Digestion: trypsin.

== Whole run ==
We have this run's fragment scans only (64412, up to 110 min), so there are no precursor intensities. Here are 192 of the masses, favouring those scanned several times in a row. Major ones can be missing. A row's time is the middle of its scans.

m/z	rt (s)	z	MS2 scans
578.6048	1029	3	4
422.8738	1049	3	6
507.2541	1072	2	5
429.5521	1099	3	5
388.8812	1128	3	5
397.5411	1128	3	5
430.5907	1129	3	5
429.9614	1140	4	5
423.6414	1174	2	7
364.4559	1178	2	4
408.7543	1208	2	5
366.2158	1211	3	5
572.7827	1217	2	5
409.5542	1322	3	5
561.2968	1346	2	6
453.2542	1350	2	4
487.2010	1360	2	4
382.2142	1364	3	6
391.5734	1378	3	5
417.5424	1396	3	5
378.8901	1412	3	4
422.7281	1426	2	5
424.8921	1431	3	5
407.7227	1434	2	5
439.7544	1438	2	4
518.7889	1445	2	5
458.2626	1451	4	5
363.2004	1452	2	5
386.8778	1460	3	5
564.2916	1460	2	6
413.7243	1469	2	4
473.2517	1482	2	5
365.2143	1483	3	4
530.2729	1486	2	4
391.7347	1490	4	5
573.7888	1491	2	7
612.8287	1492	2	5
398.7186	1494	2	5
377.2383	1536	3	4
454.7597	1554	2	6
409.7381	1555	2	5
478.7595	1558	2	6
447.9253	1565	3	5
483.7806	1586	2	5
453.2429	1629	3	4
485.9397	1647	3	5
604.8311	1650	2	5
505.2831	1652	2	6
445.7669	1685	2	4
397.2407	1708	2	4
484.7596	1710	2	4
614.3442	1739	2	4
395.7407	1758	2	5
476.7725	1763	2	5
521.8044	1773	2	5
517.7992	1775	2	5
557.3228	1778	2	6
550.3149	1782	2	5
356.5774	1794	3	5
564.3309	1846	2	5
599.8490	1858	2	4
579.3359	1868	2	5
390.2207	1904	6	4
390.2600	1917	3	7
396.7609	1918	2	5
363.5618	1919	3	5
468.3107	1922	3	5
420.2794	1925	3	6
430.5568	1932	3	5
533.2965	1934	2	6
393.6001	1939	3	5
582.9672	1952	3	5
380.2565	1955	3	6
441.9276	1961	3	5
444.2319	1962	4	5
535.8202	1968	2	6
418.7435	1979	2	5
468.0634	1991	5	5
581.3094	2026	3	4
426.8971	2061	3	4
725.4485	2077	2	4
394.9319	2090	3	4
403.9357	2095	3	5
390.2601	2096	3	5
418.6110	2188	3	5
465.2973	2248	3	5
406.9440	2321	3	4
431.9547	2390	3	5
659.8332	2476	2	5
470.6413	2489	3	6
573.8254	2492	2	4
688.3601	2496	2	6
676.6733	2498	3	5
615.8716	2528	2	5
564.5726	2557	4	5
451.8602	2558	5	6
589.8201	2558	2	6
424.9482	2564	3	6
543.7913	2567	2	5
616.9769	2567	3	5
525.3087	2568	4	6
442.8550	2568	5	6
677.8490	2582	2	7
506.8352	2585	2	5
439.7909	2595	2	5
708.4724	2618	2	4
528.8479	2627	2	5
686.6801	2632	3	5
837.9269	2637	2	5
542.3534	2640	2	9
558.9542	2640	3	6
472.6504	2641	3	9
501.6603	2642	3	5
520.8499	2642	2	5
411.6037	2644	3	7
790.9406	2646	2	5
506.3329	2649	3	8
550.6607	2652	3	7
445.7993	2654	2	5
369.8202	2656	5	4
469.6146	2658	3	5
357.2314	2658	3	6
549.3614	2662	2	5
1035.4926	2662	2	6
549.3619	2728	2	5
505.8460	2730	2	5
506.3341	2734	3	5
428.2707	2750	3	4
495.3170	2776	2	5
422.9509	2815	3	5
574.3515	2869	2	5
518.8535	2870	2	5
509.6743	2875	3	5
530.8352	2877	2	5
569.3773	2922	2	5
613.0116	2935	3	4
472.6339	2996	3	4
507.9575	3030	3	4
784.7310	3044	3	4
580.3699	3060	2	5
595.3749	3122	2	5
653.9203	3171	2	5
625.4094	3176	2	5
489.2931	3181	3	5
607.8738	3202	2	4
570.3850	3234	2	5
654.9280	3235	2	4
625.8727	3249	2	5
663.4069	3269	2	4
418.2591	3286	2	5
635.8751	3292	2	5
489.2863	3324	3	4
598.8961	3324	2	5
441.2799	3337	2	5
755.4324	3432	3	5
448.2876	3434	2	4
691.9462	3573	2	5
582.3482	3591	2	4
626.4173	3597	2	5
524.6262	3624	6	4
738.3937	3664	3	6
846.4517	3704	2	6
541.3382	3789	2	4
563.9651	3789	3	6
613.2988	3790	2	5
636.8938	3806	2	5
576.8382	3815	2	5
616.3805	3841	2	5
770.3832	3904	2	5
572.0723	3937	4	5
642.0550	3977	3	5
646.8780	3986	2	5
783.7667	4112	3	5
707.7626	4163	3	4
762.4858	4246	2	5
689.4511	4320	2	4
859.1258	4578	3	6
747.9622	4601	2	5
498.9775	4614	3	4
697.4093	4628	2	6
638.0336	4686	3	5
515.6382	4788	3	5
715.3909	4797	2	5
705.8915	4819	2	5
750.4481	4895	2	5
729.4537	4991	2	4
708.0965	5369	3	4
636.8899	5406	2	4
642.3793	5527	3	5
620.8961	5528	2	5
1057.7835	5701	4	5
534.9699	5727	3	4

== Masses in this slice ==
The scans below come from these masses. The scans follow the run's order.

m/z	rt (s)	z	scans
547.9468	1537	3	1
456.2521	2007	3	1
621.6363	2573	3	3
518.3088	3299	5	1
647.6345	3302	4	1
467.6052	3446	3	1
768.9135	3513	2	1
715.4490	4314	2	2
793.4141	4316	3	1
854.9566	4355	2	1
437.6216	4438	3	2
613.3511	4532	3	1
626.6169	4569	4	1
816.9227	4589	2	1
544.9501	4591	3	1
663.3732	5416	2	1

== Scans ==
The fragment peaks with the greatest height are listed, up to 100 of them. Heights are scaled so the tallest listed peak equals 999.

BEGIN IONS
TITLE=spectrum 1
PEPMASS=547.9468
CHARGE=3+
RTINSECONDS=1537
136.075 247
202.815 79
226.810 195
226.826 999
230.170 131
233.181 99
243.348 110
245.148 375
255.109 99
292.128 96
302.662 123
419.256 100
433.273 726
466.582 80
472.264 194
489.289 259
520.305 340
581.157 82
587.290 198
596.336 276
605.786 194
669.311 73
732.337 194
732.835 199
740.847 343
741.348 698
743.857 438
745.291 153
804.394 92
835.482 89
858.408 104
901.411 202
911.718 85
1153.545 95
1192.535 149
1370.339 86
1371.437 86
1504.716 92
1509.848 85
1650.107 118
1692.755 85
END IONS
Assignments:
* 136.075 = imm(Y)
* 245.148 = y4++
* 302.662 = y5++
* 433.273 = b1
* 472.264 = y4-NH3
* 489.289 = y4
* 587.290 = y5-NH3
* 596.336 = b2
* 804.394 = y7
* 901.411 = y8-NH3
* 1153.545 = b7
* 1192.535 = y10-NH3
Proposed sequence: [TMTpro]-QYQNAEDTRGR
Certainty: 99%
Competing matches: none found

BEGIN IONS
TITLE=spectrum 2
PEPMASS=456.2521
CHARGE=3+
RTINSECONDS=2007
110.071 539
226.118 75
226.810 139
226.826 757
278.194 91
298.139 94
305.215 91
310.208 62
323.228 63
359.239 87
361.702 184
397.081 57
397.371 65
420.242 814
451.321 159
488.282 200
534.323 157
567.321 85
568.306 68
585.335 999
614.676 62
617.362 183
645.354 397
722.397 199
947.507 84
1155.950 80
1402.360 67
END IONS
Assignments:
* 110.071 = imm(H)
* 226.118 = internal-PQ
* 298.139 = internal-PEA
* 305.215 = tag ion
* 359.239 = y3
* 361.702 = y6++
* 420.242 = b1
* 488.282 = y4
* 567.321 = y5-H2O
* 568.306 = y5-NH3
* 585.335 = y5
* 617.362 = a3
* 645.354 = b3
* 722.397 = y6
* 947.507 = y8
Proposed sequence: [TMTpro]-DPQHPEALR
Certainty: 99%
Competing matches: none found

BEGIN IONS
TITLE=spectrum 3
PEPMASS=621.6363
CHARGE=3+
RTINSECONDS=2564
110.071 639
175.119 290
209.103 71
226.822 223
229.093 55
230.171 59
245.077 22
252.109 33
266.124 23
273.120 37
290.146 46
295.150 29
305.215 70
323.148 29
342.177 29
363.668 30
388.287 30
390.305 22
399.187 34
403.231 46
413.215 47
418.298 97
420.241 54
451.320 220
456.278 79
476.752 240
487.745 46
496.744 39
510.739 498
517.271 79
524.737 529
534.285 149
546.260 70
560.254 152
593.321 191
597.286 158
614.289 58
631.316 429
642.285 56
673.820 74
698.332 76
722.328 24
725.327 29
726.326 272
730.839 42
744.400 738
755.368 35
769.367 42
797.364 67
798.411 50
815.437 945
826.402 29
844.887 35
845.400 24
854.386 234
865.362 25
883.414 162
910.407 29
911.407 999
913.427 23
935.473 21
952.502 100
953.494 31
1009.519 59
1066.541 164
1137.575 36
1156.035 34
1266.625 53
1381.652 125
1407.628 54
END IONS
Assignments: nothing assigned
Proposed sequence: not identified

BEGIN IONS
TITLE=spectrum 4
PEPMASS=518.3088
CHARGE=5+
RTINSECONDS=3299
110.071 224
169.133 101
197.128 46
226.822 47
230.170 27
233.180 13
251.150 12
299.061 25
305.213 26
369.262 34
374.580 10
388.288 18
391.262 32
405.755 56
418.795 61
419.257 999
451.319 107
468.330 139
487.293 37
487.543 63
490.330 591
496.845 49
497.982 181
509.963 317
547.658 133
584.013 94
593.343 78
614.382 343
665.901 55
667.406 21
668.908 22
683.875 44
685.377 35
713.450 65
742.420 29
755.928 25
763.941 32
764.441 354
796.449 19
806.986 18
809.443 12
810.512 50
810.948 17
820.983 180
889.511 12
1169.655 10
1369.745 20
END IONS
Assignments:
* 110.071 = imm(H)
* 169.133 = internal-PV-CO
* 197.128 = internal-PV
* 251.150 = internal-LH
* 305.213 = tag ion
* 369.262 = b1++
* 374.580 = b4+++
* 405.755 = y4++
* 451.319 = y1
* 509.963 = b7+++
* 547.658 = b8+++
* 593.343 = b9+++
* 614.382 = y2
* 713.450 = y3
* 755.928 = b7-NH3++
* 764.441 = b7++
* 820.983 = b8++
* 889.511 = b9++
Proposed sequence: [TMTpro]-K[TMTpro]LRDQYDLHPVYK[TMTpro]
Certainty: 99%
Competing matches: none found

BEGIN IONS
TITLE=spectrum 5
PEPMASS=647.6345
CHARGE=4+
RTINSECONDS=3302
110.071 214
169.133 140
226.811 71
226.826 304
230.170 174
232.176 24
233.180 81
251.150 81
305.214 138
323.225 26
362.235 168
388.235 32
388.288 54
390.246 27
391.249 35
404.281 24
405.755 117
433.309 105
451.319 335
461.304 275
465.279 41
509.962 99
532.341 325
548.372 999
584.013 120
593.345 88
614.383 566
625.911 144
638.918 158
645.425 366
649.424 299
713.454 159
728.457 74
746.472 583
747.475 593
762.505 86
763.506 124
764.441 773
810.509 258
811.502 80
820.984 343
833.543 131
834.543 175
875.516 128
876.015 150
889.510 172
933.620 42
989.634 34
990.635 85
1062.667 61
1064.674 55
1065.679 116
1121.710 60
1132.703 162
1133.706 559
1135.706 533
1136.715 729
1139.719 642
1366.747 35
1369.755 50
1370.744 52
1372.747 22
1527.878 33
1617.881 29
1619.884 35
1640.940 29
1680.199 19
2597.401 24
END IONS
The same neutral mass as scan 4, in a different charge state and at about the same time. The peaks in common include scan 4's b7+++, b8++, b9++, b9+++, y1, y2, y3 and y4++.
Assignments:
* 110.071 = imm(H)
* 305.214 = tag ion
* 405.755 = y4++
* 433.309 = y1-H2O
* 451.319 = y1
* 509.962 = b7+++
* 593.345 = b9+++
* 614.383 = y2
* 713.454 = y3
* 764.441 = b7++
* 810.509 = y4
* 820.984 = b8++
* 889.510 = b9++
* 1527.878 = b7
Proposed sequence: [TMTpro]-K[TMTpro]LRDQYDLHPVYK[TMTpro]
Certainty: 99%
Competing matches: none found
Likely interfering peptide: [TMTpro]-GVALTPK[TMTpro]/2 at m/z 647.42, with b2 461.304, b3 532.341, y2 548.372, b4 645.425, y3 649.424, b5 746.472, y4 762.505, y5 833.543

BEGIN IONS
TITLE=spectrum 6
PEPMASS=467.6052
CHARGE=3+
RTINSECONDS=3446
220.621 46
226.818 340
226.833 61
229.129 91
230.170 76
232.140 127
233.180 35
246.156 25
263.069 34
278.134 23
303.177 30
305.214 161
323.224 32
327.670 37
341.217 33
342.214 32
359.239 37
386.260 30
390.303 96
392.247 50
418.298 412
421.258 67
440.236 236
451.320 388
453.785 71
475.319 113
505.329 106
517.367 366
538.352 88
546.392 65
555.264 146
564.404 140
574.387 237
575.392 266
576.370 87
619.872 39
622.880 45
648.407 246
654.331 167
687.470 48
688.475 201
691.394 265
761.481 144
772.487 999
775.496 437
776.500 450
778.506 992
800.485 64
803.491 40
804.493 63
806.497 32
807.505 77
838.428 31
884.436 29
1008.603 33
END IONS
Assignments:
* 220.621 = y3++
* 278.134 = y4++
* 303.177 = y2
* 305.214 = tag ion
* 327.670 = y5++
* 390.303 = a1
* 418.298 = b1
* 440.236 = y3
* 517.367 = b2
* 555.264 = y4
* 648.407 = b3
* 654.331 = y5
* 884.436 = y7
Proposed sequence: [TMTpro]-LVMVVDHQR
Certainty: 99%
Competing matches: none found

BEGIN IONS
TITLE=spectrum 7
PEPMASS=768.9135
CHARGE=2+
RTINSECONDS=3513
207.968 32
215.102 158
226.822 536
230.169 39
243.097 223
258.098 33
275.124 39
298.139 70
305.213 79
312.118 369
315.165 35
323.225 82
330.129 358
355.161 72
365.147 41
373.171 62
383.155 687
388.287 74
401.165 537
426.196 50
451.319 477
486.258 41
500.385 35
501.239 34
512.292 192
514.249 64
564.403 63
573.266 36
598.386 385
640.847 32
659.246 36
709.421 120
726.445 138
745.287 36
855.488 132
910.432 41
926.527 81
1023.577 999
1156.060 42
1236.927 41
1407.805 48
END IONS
Assignments: nothing assigned
Proposed sequence: no reliable match

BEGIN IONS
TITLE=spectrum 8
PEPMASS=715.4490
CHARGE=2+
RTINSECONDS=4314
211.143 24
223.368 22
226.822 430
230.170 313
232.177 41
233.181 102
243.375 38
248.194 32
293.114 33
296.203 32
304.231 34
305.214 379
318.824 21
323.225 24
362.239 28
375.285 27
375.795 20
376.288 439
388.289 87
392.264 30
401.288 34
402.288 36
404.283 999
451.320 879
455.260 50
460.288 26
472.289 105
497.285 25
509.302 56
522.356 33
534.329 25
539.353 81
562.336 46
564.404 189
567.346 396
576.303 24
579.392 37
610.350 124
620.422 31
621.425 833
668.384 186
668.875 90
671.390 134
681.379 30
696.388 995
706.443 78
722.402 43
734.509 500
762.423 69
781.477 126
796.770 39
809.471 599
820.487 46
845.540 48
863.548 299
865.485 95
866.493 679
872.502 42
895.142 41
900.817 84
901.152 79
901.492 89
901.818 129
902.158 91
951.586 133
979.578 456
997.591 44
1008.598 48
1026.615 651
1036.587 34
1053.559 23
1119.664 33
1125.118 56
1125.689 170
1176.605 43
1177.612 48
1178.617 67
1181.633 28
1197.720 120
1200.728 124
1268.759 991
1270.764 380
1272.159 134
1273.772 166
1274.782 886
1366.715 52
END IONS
Assignments:
* 293.114 = internal-YE
* 305.214 = tag ion
* 376.288 = a1
* 404.283 = b1
* 451.320 = y1
* 539.353 = a2
* 564.404 = y2
* 567.346 = b2
* 621.425 = y3
* 696.388 = b3
* 706.443 = precursor-H2O++
* 734.509 = y4
* 781.477 = a4
* 809.471 = b4
* 845.540 = y5-H2O
* 863.548 = y5
* 866.493 = b5
* 951.586 = a6
* 979.578 = b6
* 1008.598 = y6-H2O
* 1026.615 = y6
Proposed sequence: [TMTpro]-VYELGIK[TMTpro]
Certainty: 99%
Competing matches: none found

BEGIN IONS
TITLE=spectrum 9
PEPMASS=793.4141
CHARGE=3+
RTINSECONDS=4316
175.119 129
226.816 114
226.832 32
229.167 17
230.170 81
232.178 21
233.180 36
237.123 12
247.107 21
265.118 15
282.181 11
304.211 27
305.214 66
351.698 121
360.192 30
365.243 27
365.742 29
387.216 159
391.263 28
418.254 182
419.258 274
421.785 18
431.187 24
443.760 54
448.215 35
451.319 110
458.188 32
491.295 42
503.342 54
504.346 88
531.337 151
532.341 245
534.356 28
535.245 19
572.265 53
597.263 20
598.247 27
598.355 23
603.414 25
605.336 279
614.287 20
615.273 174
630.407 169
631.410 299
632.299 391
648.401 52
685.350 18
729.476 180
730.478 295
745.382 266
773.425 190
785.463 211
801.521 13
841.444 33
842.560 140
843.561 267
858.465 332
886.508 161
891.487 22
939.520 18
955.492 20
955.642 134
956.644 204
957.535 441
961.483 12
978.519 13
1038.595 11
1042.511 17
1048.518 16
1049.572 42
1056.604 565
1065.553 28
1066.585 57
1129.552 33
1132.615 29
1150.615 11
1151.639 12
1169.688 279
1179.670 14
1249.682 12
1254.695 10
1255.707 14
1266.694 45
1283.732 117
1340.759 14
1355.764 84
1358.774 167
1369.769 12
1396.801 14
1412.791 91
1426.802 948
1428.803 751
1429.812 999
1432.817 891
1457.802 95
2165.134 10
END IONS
Assignments:
* 305.214 = tag ion
* 451.319 = y1
* 491.295 = b1
* 534.356 = y2-CH4SO
* 598.355 = y2
* 605.336 = b2
* 648.401 = y3-CH4SO
* 685.350 = b3-NH3
* 773.425 = b4
* 841.444 = y4
* 886.508 = b5
* 891.487 = y5-CH4SO
* 955.492 = y5
* 978.519 = y6-CH4SO
* 1042.511 = y6
* 1049.572 = b6
* 1065.553 = y7-CH4SO
* 1129.552 = y7
* 1132.615 = b7-H2O
* 1150.615 = b7
* 1249.682 = b8
Proposed sequence: [TMTpro]-WNPALYTVSSNENM[Oxidation]K[TMTpro]
Certainty: 90%
Competing matches: none found

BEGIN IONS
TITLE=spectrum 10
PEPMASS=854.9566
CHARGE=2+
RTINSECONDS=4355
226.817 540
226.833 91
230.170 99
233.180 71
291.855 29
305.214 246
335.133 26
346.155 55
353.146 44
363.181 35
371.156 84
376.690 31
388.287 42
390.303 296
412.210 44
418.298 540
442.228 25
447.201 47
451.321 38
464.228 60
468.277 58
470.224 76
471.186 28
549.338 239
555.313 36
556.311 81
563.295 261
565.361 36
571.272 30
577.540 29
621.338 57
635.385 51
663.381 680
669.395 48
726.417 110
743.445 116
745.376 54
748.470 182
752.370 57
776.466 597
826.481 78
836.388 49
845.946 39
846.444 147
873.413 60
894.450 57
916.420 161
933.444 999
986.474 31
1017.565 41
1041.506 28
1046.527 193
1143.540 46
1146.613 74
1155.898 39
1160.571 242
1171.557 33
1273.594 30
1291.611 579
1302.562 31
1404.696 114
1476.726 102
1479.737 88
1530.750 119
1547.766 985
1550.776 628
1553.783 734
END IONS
Assignments:
* 305.214 = tag ion
* 346.155 = y3-NH3
* 363.181 = y3
* 371.156 = internal-PGSE
* 390.303 = a1
* 418.298 = b1
* 447.201 = y4-NH3
* 464.228 = y4
* 470.224 = internal-PGSEV
* 549.338 = b2
* 563.295 = y5
* 571.272 = internal-PGSEVT
* 635.385 = a3
* 663.381 = b3
* 748.470 = a4
* 776.466 = b4
* 836.388 = y8
* 845.946 = precursor-H2O++
* 846.444 = precursor-NH3++
* 916.420 = y9-NH3
* 933.444 = y9
* 1017.565 = b7
* 1046.527 = y10
* 1143.540 = y11-NH3
* 1146.613 = b8
* 1160.571 = y11
* 1273.594 = y12-H2O
* 1291.611 = y12
Proposed sequence: [TMTpro]-IMNIPGSEVTGMR
Certainty: 99%
Competing matches: none found

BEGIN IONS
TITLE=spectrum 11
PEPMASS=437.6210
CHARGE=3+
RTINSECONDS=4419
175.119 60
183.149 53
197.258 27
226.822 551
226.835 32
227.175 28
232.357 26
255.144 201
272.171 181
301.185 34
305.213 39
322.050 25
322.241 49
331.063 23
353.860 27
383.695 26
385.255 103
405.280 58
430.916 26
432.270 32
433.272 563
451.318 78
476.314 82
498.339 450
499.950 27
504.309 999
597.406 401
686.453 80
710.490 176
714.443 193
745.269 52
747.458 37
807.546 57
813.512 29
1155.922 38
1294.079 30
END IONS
Assignments:
* 175.119 = y1
* 227.175 = internal-LI
* 255.144 = y2-NH3
* 272.171 = y2
* 305.213 = tag ion
* 385.255 = y3
* 405.280 = a1
* 433.272 = b1
* 476.314 = a2
* 498.339 = y4
* 504.309 = b2
* 597.406 = y5
* 686.453 = a4
* 710.490 = y6
* 714.443 = b4
* 807.546 = y7
* 813.512 = b5
Proposed sequence: [TMTpro]-QAPLVLIPR
Certainty: 99%
Competing matches: none found

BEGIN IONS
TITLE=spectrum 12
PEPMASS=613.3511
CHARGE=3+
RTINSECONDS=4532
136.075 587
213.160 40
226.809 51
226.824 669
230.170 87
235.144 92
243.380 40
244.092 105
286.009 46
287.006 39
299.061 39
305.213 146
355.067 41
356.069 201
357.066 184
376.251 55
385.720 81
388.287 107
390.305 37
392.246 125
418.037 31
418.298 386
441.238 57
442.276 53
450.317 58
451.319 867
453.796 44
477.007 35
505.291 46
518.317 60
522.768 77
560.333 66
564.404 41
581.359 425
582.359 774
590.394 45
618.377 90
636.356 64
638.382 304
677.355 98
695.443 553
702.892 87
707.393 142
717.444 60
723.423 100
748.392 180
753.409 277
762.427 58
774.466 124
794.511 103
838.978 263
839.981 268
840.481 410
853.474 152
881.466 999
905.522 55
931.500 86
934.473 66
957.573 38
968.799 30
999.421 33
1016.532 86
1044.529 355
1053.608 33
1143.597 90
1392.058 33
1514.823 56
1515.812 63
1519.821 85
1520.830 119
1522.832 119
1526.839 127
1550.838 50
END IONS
Assignments:
* 136.075 = imm(Y)
* 213.160 = internal-VI
* 244.092 = internal-N[Deamidated]Q
* 305.213 = tag ion
* 390.305 = a1
* 418.298 = b1
* 451.319 = y1
* 581.359 = b2
* 582.359 = y2
* 638.382 = b3
* 695.443 = y3
* 753.409 = b4
* 794.511 = y4
* 853.474 = a5
* 881.466 = b5
* 957.573 = y5
* 1016.532 = a6
* 1044.529 = b6
* 1143.597 = b7
Proposed sequence: [TMTpro]-LYGN[Deamidated]QYVIMK[TMTpro]
Certainty: 98%
Competing matches: none found

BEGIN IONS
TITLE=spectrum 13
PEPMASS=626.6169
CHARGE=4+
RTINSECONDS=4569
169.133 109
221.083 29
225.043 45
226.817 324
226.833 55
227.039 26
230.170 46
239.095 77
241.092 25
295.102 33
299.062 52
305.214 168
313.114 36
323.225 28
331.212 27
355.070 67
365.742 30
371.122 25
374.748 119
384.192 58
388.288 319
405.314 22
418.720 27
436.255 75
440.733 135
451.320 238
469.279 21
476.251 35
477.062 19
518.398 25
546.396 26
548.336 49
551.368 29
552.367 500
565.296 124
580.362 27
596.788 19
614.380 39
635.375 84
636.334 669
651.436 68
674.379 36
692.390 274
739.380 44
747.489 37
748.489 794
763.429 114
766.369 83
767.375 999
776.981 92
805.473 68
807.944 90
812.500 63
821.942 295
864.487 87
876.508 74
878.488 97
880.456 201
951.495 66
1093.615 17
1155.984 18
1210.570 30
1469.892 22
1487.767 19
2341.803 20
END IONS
Assignments:
* 305.214 = tag ion
* 365.742 = y4-H2O++
* 374.748 = y4++
* 436.255 = b1
* 451.320 = y1
* 518.398 = internal-K[TMTpro]I-CO
* 546.396 = internal-K[TMTpro]I
* 548.336 = internal-DK[TMTpro]
* 552.367 = y2
* 565.296 = b2
* 636.334 = b3
* 651.436 = y3
* 692.390 = internal-GSDK[TMTpro]
* 739.380 = a4
* 748.489 = y4
* 767.375 = b4
* 776.981 = y9++
* 812.500 = y10++
* 821.942 = b10++
* 878.488 = b11++
* 880.456 = b5
* 951.495 = b6
* 1210.570 = b9
Proposed sequence: [TMTpro]-MEAMLAGSDK[TMTpro]IPVTK[TMTpro]
Certainty: 99%
Competing matches: none found

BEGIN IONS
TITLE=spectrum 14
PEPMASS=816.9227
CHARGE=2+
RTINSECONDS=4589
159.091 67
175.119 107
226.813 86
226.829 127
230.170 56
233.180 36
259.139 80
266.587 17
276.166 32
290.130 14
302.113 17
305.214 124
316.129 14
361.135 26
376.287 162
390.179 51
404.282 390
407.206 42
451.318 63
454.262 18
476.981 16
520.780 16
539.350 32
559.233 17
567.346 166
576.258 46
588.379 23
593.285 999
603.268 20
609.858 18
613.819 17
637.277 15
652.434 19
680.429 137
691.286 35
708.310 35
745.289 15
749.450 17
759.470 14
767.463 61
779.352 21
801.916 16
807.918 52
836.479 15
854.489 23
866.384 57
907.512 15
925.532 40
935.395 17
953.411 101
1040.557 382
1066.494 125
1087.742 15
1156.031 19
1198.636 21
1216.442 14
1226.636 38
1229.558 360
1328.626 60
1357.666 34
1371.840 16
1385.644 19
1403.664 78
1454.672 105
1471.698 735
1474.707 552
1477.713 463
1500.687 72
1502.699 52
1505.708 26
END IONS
Assignments:
* 159.091 = imm(W)
* 175.119 = y1
* 259.139 = y2-NH3
* 276.166 = y2
* 302.113 = internal-DW
* 305.214 = tag ion
* 361.135 = internal-SSAD
* 376.287 = a1
* 390.179 = y6++
* 404.282 = b1
* 407.206 = y3
* 539.350 = a2
* 567.346 = b2
* 576.258 = y4-NH3
* 593.285 = y4
* 652.434 = a3
* 680.429 = b3
* 691.286 = y5-NH3
* 708.310 = y5
* 749.450 = b4-H2O
* 767.463 = b4
* 779.352 = y6
* 807.918 = precursor-H2O++
* 836.479 = b5-H2O
* 854.489 = b5
* 866.384 = y7
* 907.512 = b6-H2O
* 925.532 = b6
* 935.395 = y8-H2O
* 953.411 = y8
* 1040.557 = b7
* 1066.494 = y9
* 1198.636 = a8
* 1226.636 = b8
* 1229.558 = y10
* 1357.666 = b9
Proposed sequence: [TMTpro]-VYLSSADWMTR
Certainty: 99%
Competing matches: none found

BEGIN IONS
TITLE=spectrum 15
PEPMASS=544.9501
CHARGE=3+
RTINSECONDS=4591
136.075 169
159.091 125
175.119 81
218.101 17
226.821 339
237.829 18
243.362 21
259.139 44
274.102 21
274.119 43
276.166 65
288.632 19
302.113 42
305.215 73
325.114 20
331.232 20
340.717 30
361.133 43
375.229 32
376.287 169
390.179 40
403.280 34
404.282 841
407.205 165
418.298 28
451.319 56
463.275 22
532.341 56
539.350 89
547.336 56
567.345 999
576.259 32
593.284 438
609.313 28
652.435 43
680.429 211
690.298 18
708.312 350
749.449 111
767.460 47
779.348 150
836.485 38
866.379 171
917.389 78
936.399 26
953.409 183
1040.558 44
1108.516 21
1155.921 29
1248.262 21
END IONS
Same neutral mass as scan 14, in a different charge state and at about the same time. Shared peaks include scan 14's y2, y3, y4, y5, y6, y6++, y7 and y8.
Assignments:
* 136.075 = imm(Y)
* 159.091 = imm(W)
* 175.119 = y1
* 259.139 = y2-NH3
* 274.102 = internal-SAD
* 274.119 = internal-DW-CO
* 276.166 = y2
* 288.632 = y4-NH3++
* 302.113 = internal-DW
* 305.215 = tag ion
* 361.133 = internal-SSAD
* 376.287 = a1
* 390.179 = y6++
* 404.282 = b1
* 407.205 = y3
* 539.350 = a2
* 567.345 = b2
* 576.259 = y4-NH3
* 593.284 = y4
* 652.435 = a3
* 680.429 = b3
* 690.298 = y5-H2O
* 708.312 = y5
* 749.449 = b4-H2O
* 767.460 = b4
* 779.348 = y6
* 836.485 = b5-H2O
* 866.379 = y7
* 953.409 = y8
* 1040.558 = b7
Proposed sequence: [TMTpro]-VYLSSADWMTR
Certainty: 99%
Competing matches: none found

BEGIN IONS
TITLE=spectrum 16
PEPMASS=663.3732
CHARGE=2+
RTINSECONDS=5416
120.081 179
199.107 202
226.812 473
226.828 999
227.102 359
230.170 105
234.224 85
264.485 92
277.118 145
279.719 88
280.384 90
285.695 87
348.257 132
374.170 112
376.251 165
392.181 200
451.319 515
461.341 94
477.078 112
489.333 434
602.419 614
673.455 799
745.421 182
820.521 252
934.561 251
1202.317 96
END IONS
Assignments:
* 120.081 = imm(F)
* 199.107 = internal-PE-CO
* 227.102 = internal-PE
* 277.118 = y2-H2O
* 348.257 = a1
* 374.170 = y3-H2O
* 376.251 = b1
* 392.181 = y3
* 461.341 = a2
* 489.333 = b2
* 602.419 = b3
* 673.455 = b4
* 820.521 = b5
* 934.561 = b6
Proposed sequence: [TMTpro]-ALIAFNPEF
Certainty: 99%
Competing matches: none found

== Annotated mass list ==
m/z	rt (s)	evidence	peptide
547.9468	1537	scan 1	[TMTpro]-QYQNAEDTRGR
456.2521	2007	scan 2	[TMTpro]-DPQHPEALR
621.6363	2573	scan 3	unlabelled
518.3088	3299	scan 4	[TMTpro]-K[TMTpro]LRDQYDLHPVYK[TMTpro]
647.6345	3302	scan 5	[TMTpro]-K[TMTpro]LRDQYDLHPVYK[TMTpro]
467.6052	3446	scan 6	[TMTpro]-LVMVVDHQR
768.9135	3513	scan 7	unlabelled
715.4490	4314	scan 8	[TMTpro]-VYELGIK[TMTpro]
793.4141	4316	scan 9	[TMTpro]-WNPALYTVSSNENM[Oxidation]K[TMTpro]
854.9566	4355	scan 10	[TMTpro]-IMNIPGSEVTGMR
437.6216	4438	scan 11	[TMTpro]-QAPLVLIPR
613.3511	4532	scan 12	[TMTpro]-LYGN[Deamidated]QYVIMK[TMTpro]
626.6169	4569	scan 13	[TMTpro]-MEAMLAGSDK[TMTpro]IPVTK[TMTpro]
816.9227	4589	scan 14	[TMTpro]-VYLSSADWMTR
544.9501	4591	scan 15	[TMTpro]-VYLSSADWMTR
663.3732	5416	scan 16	[TMTpro]-ALIAFNPEF